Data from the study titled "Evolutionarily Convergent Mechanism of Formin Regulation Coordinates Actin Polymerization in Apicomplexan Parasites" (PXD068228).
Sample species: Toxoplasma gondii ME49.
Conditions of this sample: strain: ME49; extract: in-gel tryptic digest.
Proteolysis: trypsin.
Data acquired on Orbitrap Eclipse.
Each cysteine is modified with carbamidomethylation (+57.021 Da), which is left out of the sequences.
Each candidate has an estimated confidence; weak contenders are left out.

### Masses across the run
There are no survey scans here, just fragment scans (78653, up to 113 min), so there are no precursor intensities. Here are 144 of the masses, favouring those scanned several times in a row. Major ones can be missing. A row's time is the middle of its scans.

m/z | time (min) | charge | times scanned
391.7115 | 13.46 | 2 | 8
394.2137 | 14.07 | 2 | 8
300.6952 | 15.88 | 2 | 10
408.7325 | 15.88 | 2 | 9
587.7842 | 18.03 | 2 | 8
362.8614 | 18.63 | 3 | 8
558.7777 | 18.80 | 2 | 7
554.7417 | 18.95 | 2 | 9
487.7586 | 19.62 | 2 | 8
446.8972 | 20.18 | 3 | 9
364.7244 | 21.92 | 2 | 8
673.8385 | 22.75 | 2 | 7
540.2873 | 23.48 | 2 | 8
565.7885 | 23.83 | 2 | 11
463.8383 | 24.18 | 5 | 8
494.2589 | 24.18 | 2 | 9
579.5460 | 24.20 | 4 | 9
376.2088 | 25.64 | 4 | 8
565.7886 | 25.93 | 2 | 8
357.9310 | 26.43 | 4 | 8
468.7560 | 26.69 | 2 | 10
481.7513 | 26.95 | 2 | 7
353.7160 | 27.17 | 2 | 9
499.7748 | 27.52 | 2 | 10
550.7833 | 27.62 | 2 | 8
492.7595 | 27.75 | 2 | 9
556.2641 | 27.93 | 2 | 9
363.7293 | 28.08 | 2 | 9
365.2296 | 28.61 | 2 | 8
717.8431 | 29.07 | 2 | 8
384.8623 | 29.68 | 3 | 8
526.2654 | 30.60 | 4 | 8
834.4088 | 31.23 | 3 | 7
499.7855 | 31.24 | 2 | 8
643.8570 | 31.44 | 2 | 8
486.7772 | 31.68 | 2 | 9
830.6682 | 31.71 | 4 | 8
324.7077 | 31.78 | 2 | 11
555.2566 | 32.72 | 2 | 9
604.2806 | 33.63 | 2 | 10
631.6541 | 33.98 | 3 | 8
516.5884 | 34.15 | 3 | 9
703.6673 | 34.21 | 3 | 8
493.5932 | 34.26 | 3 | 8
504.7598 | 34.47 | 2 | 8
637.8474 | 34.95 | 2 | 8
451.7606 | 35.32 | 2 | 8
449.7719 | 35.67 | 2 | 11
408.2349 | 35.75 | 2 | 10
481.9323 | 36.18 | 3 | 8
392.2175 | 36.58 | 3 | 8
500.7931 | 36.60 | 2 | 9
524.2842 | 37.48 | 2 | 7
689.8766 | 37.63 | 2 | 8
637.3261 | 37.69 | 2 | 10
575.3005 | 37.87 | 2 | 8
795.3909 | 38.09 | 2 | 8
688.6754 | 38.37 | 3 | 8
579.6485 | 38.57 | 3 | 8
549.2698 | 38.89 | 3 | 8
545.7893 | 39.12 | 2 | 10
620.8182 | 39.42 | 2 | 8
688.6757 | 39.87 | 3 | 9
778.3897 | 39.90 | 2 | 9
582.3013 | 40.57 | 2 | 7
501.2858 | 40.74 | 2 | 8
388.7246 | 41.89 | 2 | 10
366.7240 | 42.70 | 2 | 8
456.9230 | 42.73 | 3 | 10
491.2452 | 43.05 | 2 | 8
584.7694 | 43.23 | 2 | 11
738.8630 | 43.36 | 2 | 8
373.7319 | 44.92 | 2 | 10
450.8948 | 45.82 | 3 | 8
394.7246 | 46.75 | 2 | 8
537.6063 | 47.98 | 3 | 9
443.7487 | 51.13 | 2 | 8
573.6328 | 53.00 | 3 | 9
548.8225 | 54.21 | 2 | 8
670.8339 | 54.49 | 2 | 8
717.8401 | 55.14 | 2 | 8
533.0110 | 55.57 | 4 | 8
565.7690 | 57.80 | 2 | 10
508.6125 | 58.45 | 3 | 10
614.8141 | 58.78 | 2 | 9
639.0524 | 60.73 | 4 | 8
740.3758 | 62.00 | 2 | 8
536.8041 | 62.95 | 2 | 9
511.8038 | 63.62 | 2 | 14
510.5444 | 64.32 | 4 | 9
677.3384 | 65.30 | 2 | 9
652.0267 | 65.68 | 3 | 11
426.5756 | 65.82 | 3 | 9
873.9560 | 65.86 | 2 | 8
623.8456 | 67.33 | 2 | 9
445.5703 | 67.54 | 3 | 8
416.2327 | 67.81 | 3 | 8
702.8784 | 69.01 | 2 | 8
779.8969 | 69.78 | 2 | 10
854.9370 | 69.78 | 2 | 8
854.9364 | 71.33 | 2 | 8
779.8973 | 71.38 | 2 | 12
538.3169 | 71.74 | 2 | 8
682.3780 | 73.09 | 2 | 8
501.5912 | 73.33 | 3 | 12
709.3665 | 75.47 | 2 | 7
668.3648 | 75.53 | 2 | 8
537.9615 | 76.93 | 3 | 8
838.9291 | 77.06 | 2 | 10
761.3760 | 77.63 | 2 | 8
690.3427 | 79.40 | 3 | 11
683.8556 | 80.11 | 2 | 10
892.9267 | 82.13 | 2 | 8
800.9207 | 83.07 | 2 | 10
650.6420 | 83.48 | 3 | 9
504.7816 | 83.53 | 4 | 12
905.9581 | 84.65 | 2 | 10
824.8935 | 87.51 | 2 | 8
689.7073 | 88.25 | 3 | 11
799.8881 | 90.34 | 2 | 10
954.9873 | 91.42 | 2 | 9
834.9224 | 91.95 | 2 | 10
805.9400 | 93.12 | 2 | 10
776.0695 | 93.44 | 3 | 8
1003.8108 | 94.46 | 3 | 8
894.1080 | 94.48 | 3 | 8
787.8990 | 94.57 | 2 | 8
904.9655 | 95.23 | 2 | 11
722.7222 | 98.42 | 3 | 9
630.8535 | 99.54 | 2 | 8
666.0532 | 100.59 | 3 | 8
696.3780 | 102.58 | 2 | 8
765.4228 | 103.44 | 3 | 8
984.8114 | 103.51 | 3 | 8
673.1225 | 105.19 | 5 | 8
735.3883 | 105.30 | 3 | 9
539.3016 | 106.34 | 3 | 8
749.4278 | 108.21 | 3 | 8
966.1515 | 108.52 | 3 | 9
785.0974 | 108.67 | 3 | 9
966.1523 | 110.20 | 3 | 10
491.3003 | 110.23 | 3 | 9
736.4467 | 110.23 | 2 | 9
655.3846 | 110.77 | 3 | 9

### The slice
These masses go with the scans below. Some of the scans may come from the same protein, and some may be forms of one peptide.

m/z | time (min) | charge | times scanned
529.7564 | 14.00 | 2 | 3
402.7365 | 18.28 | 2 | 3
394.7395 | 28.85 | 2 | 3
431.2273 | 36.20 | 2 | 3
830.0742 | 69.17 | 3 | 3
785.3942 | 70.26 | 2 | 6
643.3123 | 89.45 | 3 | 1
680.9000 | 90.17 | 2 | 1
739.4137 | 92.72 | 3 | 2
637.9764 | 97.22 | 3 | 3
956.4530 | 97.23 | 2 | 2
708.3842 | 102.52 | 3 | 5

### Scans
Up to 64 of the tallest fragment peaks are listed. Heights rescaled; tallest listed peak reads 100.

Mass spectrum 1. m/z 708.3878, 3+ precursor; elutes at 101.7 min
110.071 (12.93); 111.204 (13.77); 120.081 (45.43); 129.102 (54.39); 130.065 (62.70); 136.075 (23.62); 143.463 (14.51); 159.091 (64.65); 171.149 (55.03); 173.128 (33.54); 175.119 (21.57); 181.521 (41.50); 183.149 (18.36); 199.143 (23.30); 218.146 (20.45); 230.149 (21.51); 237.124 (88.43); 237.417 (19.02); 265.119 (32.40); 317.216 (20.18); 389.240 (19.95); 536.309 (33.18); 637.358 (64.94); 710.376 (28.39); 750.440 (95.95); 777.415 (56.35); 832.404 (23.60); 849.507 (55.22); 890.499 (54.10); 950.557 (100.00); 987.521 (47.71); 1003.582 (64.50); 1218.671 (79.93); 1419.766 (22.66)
Identified fragments: 389.240 [y3] | 536.309 [y4] | 637.358 [y5] | 750.440 [y6] | 849.507 [y7] | 950.557 [y8] | 1419.766 [y12] | 710.376 [y12^2] | 265.119 [b2] | 987.521 [b9] | 129.102 [y1-18] | 237.124 [a2] | 230.149 [int TK] | 120.081 [imm F] | 136.075 [imm Y] | 159.091 [imm W]
Suggested sequence: TYTKPLPEGWTVLTFLEK
Confidence in the match: 0.99
Looks chimeric with: VVSQLLTLMDGLK (2+, m/z 708.91): 199.143 [b2] | 777.415 [y7] | 890.499 [y8] | 1003.582 [y9] | 1218.671 [y11]

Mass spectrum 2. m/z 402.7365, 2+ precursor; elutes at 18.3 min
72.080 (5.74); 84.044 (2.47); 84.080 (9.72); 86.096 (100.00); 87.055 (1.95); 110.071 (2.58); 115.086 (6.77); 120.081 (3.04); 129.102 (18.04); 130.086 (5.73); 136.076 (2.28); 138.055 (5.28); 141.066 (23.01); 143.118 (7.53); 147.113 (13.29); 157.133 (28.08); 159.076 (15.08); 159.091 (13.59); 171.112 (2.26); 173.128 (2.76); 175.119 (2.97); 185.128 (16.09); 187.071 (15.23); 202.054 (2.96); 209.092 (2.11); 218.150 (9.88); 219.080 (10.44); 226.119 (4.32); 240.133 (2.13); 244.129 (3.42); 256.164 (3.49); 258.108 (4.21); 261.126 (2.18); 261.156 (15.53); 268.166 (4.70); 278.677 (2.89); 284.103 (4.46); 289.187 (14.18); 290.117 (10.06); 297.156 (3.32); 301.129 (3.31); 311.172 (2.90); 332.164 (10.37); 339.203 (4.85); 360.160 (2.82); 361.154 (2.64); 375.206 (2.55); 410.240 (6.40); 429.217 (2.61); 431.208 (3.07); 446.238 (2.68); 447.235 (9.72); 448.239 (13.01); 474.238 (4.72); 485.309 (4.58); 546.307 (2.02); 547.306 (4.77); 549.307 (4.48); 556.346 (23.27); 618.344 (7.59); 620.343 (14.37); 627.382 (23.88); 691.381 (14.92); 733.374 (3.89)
Identified fragments: 147.113 [y1] | 218.150 [y2] | 289.187 [y3] | 549.307 [y5] | 620.343 [y6] | 691.381 [y7] | 185.128 [b2] | 256.164 [b3] | 129.102 [y1-18] | 130.086 [y1-17] | 485.309 [y5-64] | 556.346 [y6-64] | 627.382 [y7-64] | 339.203 [b4-64] | 157.133 [a2] | 290.117 [int AAM(+15.99)] | 332.164 [int AM(+15.99)I] | 84.080 [imm K-17] | 86.096 [imm L/I]
Suggested sequence: LAAM(+15.99)IAAK
Confidence in the match: 0.99

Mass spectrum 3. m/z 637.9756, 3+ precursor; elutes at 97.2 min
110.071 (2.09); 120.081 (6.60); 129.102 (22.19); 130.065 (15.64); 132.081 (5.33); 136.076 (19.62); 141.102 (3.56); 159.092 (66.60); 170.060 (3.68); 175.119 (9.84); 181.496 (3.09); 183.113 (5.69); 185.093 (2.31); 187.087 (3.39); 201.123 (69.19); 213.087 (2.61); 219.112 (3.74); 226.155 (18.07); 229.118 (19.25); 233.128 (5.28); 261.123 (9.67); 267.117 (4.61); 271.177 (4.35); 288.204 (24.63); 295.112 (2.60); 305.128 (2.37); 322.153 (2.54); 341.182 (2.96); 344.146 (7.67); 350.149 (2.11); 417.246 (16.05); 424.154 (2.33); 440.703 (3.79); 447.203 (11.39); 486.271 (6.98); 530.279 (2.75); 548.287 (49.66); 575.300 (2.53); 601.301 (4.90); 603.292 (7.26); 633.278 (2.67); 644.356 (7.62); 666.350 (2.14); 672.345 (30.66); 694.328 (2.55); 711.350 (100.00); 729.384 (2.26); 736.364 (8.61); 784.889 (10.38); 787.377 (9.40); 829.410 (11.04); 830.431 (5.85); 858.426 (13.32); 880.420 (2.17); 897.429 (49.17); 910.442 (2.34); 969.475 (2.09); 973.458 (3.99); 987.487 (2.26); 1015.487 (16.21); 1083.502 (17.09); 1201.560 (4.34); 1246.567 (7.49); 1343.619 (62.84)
Identified fragments: 175.119 [y1] | 288.204 [y2] | 417.246 [y3] | 548.287 [y4] | 711.350 [y5] | 897.429 [y6] | 1083.502 [y7] | 1246.567 [y8] | 1343.619 [y9] | 736.364 [y10^2] | 784.889 [y11^2] | 229.118 [b2] | 344.146 [b3] | 666.350 [b6] | 829.410 [b7] | 1015.487 [b8] | 1201.560 [b9] | 271.177 [y2-17] | 530.279 [y4-18] | 694.328 [y5-17] | 440.703 [y6-17^2] | 201.123 [a2] | 185.093 [int DP-28] | 213.087 [int DP] | 226.155 [int PK] | 233.128 [int PY-28] | 261.123 [int PY] | 267.117 [int YM-28] | 295.112 [int YM] | 322.153 [int YW-28] | 341.182 [int DPK] | 350.149 [int YW] | 424.154 [int YME] | 447.203 [int PYW] | 486.271 [int PKPY] | 575.300 [int KPYW] | 633.278 [int PYWW] | 858.426 [int PKPYWW] | 136.076 [imm Y] | 159.092 [imm W]
Suggested sequence: DLDPKPYWWYMELR
Confidence in the match: 0.99

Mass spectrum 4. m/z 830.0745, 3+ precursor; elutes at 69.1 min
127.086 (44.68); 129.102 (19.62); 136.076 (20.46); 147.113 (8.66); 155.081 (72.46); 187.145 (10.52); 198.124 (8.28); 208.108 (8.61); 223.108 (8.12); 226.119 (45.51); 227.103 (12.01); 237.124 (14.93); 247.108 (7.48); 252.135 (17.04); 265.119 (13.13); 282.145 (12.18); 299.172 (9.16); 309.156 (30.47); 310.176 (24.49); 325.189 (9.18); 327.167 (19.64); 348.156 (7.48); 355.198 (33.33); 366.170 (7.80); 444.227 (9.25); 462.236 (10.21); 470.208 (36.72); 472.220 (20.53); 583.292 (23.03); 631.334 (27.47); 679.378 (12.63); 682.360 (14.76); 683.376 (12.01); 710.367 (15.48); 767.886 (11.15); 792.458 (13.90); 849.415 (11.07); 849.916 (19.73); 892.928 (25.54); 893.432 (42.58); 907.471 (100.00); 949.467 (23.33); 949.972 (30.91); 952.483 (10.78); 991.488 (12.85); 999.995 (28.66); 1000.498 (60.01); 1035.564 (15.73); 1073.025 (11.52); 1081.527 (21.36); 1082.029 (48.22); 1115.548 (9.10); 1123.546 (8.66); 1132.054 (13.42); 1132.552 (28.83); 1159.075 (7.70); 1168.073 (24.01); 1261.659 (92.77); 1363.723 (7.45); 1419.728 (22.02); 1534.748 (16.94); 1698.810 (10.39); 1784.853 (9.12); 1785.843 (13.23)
Identified fragments: 147.113 [y1] | 310.176 [y2] | 470.208 [y3] | 583.292 [y4] | 682.360 [y5] | 907.471 [y7] | 1035.564 [y8] | 1261.659 [y10] | 631.334 [y10^2] | 1419.728 [y12] | 710.367 [y12^2] | 1534.748 [y13] | 767.886 [y13^2] | 849.415 [y14^2] | 1784.853 [y15] | 892.928 [y15^2] | 949.467 [y16^2] | 999.995 [y17^2] | 1081.527 [y18^2] | 1132.054 [y19^2] | 155.081 [b2] | 226.119 [b3] | 327.167 [b4] | 129.102 [y1-18] | 991.488 [y17-17^2] | 1123.546 [y19-17^2] | 208.108 [b3-18] | 309.156 [b4-18] | 472.220 [b5-18] | 127.086 [a2] | 198.124 [a3] | 299.172 [a4] | 227.103 [int PE] | 237.124 [int TY-28] | 247.108 [int TY-18] | 265.119 [int TY] | 325.189 [int PQV] | 355.198 [int PEK] | 679.378 [int PEKPQV] | 136.076 [imm Y] | 849.916 [y14^2 iso1] | 893.432 [y15^2 iso1] | 949.972 [y16^2 iso1] | 1000.498 [y17^2 iso1] | 1082.029 [y18^2 iso1] | 1132.552 [y19^2 iso1] | 1785.843 [y15 iso1]
Suggested sequence: GPATYTLSYDGTPEKPQVLCYK
Confidence in the match: 0.99

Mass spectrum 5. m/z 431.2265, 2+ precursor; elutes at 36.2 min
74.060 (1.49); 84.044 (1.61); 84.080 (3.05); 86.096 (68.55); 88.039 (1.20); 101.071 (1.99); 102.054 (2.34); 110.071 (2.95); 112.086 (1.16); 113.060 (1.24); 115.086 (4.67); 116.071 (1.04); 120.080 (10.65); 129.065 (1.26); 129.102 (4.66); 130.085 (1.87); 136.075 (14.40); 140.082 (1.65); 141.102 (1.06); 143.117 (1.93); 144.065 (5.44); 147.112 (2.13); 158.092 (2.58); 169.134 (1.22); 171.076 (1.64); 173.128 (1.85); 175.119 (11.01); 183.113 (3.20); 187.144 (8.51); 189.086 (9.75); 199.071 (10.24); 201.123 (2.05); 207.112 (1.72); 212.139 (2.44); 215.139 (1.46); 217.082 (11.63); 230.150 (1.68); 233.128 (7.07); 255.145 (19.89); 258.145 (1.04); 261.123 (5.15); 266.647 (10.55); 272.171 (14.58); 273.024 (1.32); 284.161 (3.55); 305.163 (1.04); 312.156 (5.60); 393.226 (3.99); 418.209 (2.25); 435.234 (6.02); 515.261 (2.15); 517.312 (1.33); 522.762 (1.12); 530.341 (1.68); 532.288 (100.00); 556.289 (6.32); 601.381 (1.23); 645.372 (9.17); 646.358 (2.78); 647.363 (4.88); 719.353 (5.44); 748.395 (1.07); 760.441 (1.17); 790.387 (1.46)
Identified fragments: 175.119 [y1] | 272.171 [y2] | 435.234 [y3] | 532.288 [y4] | 266.647 [y4^2] | 645.372 [y5] | 217.082 [b2] | 158.092 [y1-17] | 255.145 [y2-17] | 418.209 [y3-17] | 515.261 [y4-17] | 199.071 [b2-18] | 312.156 [b3-18] | 88.039 [a1] | 189.086 [a2] | 187.144 [int TI-28] | 215.139 [int TI] | 233.128 [int PY-28] | 261.123 [int PY] | 74.060 [imm T] | 86.096 [imm L/I] | 112.086 [imm R-17] | 136.075 [imm Y]
Suggested sequence: DTIPYPR
Confidence in the match: 0.99

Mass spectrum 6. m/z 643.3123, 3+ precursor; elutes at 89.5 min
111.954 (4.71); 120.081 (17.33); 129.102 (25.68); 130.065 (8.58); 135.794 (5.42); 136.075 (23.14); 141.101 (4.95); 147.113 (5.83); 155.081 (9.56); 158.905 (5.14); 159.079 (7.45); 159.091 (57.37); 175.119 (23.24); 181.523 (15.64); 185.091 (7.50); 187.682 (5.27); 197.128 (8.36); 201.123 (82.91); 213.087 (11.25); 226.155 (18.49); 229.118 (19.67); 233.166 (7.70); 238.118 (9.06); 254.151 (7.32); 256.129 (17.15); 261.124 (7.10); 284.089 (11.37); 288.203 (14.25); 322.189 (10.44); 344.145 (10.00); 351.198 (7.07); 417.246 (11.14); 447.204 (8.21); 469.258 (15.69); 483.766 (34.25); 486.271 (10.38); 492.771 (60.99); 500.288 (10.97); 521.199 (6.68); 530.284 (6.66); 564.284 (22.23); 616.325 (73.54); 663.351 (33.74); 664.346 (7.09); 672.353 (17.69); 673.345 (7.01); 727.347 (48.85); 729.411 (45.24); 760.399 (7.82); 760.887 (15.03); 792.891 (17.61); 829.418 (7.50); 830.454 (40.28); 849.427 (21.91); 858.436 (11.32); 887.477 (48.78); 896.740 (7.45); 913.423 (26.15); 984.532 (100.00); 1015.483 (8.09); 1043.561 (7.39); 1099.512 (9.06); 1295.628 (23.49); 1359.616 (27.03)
Against scan 3, the neutral mass is about 16.01 Da heavier. The peaks in common include that scan's b2, b3, b7, b8, y1, y2 and y3. Shifted by that mass: that scan's y4 to 564.284, y5 to 727.347, y6 to 913.423, y7 to 1099.512, y9 to 1359.616.
Identified fragments: 175.119 [y1] | 288.203 [y2] | 417.246 [y3] | 564.284 [y4] | 727.347 [y5] | 913.423 [y6] | 1099.512 [y7] | 1359.616 [y9] | 792.891 [y11^2] | 229.118 [b2] | 344.145 [b3] | 829.418 [b7] | 1015.483 [b8] | 663.351 [y5-64] | 849.427 [y6-64] | 1295.628 [y9-64] | 760.887 [y11-64^2] | 201.123 [a2] | 447.204 [int PYW] | 486.271 [int PKPY] | 672.353 [int PKPYW] | 858.436 [int PKPYWW] | 136.075 [imm Y] | 159.091 [imm W]
Suggested sequence: DLDPKPYWWYM(+15.99)ELR
Confidence in the match: 0.99

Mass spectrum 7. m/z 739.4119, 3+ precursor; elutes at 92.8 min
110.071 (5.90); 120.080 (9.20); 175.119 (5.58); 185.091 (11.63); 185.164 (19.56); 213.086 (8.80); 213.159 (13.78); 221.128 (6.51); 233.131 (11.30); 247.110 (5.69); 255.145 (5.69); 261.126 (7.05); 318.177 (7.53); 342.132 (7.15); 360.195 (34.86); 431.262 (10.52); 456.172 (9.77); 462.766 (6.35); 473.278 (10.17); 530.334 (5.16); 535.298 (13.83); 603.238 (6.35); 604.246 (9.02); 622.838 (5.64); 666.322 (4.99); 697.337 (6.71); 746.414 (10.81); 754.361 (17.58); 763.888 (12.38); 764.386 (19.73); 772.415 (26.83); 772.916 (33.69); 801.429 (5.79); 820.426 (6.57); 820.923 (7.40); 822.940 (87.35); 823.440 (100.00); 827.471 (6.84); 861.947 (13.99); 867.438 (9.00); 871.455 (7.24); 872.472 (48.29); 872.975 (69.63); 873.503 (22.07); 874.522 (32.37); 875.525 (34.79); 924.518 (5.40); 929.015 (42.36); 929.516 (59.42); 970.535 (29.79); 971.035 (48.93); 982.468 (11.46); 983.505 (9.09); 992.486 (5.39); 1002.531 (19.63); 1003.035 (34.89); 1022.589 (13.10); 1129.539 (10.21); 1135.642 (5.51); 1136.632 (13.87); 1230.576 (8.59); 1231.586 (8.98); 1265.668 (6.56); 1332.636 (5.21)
Identified fragments: 175.119 [y1] | 746.414 [y6] | 622.838 [y10^2] | 772.415 [y13^2] | 822.940 [y14^2] | 872.472 [y15^2] | 929.015 [y16^2] | 1002.531 [y17^2] | 213.159 [b2] | 360.195 [b3] | 473.278 [b4] | 255.145 [y2-17] | 970.535 [y17-64^2] | 1022.589 [b10-64] | 185.164 [a2] | 772.916 [y13^2 iso1] | 823.440 [y14^2 iso1] | 872.975 [y15^2 iso1] | 929.516 [y16^2 iso1] | 971.035 [y17-64^2 iso1] | 1003.035 [y17^2 iso1]
Suggested sequence: LVM(+15.99)LVTGIENIRDTIPYPR
Confidence in the match: 0.90

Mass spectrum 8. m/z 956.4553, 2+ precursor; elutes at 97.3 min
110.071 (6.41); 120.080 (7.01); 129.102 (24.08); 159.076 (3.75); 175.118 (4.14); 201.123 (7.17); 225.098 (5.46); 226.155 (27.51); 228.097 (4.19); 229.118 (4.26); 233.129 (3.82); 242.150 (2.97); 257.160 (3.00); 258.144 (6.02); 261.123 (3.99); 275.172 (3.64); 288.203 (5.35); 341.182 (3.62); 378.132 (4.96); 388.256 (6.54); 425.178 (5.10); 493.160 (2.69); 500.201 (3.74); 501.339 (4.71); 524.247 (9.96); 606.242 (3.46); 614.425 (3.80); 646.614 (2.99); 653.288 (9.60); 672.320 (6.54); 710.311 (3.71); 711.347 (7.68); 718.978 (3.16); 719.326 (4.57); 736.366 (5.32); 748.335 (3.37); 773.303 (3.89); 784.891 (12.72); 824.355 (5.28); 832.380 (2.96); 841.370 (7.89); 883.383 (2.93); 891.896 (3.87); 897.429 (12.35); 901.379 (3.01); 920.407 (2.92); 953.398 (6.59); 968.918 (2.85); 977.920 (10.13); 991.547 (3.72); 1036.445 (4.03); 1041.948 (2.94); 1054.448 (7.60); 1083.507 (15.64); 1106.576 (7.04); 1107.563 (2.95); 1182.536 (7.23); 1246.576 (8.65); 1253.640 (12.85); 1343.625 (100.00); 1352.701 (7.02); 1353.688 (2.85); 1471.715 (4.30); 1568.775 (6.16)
The same neutral mass as scan 3, in a different charge state and at about the same time. The peaks in common include that scan's y2, y5, y6, y7, y8, y9, y10^2 and y11^2.
Identified fragments: 175.118 [y1] | 288.203 [y2] | 711.347 [y5] | 897.429 [y6] | 1083.507 [y7] | 1246.576 [y8] | 1343.625 [y9] | 672.320 [y9^2] | 1471.715 [y10] | 736.366 [y10^2] | 1568.775 [y11] | 784.891 [y11^2] | 229.118 [b2] | 748.335 [b11^2] | 201.123 [a2] | 226.155 [int PK] | 233.129 [int PY-28] | 261.123 [int PY] | 341.182 [int DPK]
Suggested sequence: DLDPKPYWWYMELR
Confidence in the match: 0.99
Looks chimeric with: HSEAVEGNETKPTDGETGDQASASAVFDDFDLLLQK (4+, m/z 956.20): 225.098 [b2] | 275.172 [y2] | 388.256 [y3] | 425.178 [b4] | 501.339 [y4] | 524.247 [b5] | 614.425 [y5] | 653.288 [b6] | 710.311 [b7] | 824.355 [b8] | 953.398 [b9] | 991.547 [y8] | 1054.448 [b10] | 1106.576 [y9] | 1182.536 [b11] | 1253.640 [y10] | 1352.701 [y11]

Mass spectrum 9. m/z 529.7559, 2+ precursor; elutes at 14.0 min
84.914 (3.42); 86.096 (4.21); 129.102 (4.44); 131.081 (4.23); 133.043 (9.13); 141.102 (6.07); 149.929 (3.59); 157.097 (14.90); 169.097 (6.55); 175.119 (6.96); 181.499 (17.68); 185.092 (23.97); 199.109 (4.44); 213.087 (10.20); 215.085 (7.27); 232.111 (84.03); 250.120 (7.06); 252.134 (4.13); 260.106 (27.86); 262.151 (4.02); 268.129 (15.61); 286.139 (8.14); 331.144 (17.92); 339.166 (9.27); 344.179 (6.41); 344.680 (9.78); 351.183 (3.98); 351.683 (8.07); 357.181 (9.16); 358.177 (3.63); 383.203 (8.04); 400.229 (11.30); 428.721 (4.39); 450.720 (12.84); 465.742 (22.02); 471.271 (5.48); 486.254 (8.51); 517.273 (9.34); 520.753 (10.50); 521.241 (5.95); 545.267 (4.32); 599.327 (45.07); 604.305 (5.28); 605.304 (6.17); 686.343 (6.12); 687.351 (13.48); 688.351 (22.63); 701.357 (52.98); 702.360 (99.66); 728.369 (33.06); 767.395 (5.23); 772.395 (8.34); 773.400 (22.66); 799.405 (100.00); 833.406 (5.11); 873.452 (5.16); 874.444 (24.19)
Identified fragments: 175.119 [y1] | 400.229 [y4] | 471.271 [y5] | 599.327 [y7] | 728.369 [y8] | 799.405 [y9] | 260.106 [b2] | 331.144 [b3] | 383.203 [y4-17] | 133.043 [a1] | 232.111 [a2] | 520.753 [prec-18^2] | 521.241 [prec-17^2] | 141.102 [int AP-28] | 169.097 [int AP]
Suggested sequence: CVAEAGAPAGR
Confidence in the match: 0.99

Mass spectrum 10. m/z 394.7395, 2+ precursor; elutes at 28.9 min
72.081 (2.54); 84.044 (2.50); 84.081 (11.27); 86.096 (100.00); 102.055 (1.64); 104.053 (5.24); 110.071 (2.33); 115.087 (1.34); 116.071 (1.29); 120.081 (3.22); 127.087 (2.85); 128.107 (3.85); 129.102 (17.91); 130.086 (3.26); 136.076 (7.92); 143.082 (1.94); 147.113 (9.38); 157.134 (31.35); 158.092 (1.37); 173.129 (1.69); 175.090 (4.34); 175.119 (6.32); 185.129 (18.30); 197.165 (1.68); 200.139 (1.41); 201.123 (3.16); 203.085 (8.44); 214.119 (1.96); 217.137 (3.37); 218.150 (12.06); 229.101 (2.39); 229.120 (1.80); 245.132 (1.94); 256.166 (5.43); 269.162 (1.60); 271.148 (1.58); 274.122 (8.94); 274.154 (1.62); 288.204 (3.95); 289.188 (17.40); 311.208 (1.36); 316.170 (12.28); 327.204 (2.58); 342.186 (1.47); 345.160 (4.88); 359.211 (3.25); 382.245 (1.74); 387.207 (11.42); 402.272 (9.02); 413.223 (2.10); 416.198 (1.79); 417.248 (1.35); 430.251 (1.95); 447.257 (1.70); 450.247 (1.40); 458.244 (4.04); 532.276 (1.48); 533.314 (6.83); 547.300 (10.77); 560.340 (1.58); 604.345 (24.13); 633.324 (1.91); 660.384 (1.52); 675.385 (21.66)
Compared with scan 2, this peptide measures about 15.99 Da lighter. Shared peaks include that scan's b2, b3, y1, y2 and y3. Shifted by that mass: that scan's y5 to 533.314, y6 to 604.345, y7 to 675.385.
Identified fragments: 147.113 [y1] | 218.150 [y2] | 289.188 [y3] | 402.272 [y4] | 533.314 [y5] | 604.345 [y6] | 675.385 [y7] | 185.129 [b2] | 256.166 [b3] | 387.207 [b4] | 129.102 [y1-18] | 130.086 [y1-17] | 200.139 [y2-18] | 201.123 [y2-17] | 157.134 [a2] | 359.211 [a4] | 115.087 [int AA-28] | 143.082 [int AA] | 175.090 [int AM-28] | 203.085 [int AM] | 217.137 [int MI-28] | 245.132 [int MI] | 274.122 [int AAM] | 316.170 [int AMI] | 84.081 [imm K-17] | 86.096 [imm L/I] | 104.053 [imm M]
Suggested sequence: LAAMIAAK
Confidence in the match: 0.99

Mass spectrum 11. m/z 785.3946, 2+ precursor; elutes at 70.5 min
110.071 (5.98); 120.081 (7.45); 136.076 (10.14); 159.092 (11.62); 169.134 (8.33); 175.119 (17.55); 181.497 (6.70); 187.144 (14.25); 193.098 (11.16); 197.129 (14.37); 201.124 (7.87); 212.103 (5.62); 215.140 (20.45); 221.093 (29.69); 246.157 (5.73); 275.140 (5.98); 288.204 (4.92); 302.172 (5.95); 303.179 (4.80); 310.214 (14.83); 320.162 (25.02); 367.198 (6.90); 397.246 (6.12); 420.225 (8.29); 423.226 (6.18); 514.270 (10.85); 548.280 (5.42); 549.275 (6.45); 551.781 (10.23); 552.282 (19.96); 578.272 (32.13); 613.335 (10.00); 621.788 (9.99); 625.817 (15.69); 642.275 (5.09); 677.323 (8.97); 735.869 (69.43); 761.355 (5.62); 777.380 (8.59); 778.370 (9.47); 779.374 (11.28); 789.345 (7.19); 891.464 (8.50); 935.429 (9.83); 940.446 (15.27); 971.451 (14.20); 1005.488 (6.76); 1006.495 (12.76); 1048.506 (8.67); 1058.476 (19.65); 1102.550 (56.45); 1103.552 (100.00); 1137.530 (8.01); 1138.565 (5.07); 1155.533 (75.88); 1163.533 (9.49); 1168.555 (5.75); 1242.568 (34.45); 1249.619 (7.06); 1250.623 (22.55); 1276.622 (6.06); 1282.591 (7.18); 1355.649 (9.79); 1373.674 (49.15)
Identified fragments: 367.198 [y3] | 514.270 [y4] | 613.335 [y5] | 971.451 [y9] | 1058.476 [y10] | 1155.533 [y11] | 578.272 [y11^2] | 1242.568 [y12] | 621.788 [y12^2] | 1355.649 [y13] | 215.140 [b2] | 1137.530 [y11-18] | 197.129 [b2-18] | 310.214 [b3-18] | 397.246 [b4-18] | 187.144 [a2] | 302.172 [int TIS] | 120.081 [imm F] | 136.076 [imm Y]
Suggested sequence: LTISPSGEGDVFYGK
Confidence in the match: 0.99
Looks chimeric with: VPPLDISSCSPELR (2+, m/z 785.40): 175.119 [y1] | 288.204 [y2] | 935.429 [y8] | 1048.506 [y9] | 1163.533 [y10] | 1276.622 [y11] | 1373.674 [y12]

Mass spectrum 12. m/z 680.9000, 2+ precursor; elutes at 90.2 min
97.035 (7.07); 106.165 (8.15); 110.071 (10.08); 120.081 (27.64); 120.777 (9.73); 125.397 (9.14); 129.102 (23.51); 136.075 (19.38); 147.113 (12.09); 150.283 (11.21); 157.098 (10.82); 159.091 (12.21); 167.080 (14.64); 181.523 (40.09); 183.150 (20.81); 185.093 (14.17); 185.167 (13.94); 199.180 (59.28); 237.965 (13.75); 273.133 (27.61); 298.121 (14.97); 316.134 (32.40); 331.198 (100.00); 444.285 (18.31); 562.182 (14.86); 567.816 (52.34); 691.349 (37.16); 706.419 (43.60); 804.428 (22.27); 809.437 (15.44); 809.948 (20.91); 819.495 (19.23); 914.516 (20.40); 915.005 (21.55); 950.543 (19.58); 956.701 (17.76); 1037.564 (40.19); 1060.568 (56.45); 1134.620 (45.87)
Identified fragments: 147.113 [y1] | 331.198 [y3] | 444.285 [y4] | 706.419 [y6] | 819.495 [y7] | 950.543 [y8] | 1037.564 [y9] | 1134.620 [y10] | 567.816 [y10^2] | 129.102 [y1-18] | 199.180 [a2] | 157.098 [int PS-28] | 167.080 [int PS-18] | 185.093 [int PS] | 298.121 [int PSM-18] | 316.134 [int PSM] | 691.349 [int PSMLYV] | 136.075 [imm Y]
Suggested sequence: LLPSMLYVIPSK
Confidence in the match: 0.99

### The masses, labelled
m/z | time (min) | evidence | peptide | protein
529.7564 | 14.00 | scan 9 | CVAEAGAPAGR | SRS34A
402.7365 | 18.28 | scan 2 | LAAM(+15.99)IAAK | asparagine--tRNA ligase (S8EYC0)
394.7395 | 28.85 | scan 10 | LAAMIAAK | asparagine--tRNA ligase (S8EYC0)
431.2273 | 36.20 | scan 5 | DTIPYPR | asparagine--tRNA ligase (S8EYC0)
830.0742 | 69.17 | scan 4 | GPATYTLSYDGTPEKPQVLCYK | SRS34A
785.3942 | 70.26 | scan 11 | LTISPSGEGDVFYGK | SRS34A
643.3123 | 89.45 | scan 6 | DLDPKPYWWYM(+15.99)ELR | asparagine--tRNA ligase (S8EYC0)
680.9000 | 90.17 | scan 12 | LLPSMLYVIPSK | Homeodomain-like containing protein (S8F351)
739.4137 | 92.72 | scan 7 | LVM(+15.99)LVTGIENIRDTIPYPR | asparagine--tRNA ligase (S8EYC0)
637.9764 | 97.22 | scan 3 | DLDPKPYWWYMELR | asparagine--tRNA ligase (S8EYC0)
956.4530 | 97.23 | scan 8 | DLDPKPYWWYMELR | asparagine--tRNA ligase (S8EYC0)
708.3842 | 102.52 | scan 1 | TYTKPLPEGWTVLTFLEK | Homeodomain-like containing protein (S8F351)

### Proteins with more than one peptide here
- Scans 1 and 12: 2 peptides of Homeodomain-like containing protein (TGME49_288990, S8F351). These scans cover residues 374-391 and 543-554 of its 597 residues.
- Scans 2, 3, 5, 6, 7, 8 and 10: 4 peptides of asparagine--tRNA ligase (TGME49_270510, S8EYC0). These scans cover residues 613-634 and 651-669 of its 676 residues.
- Scans 4, 9 and 11: 3 peptides of SAG-related sequence SRS34A (SRS34A, A0A125YIJ3). These scans cover residues 61-75 and 102-134 of its 187 residues.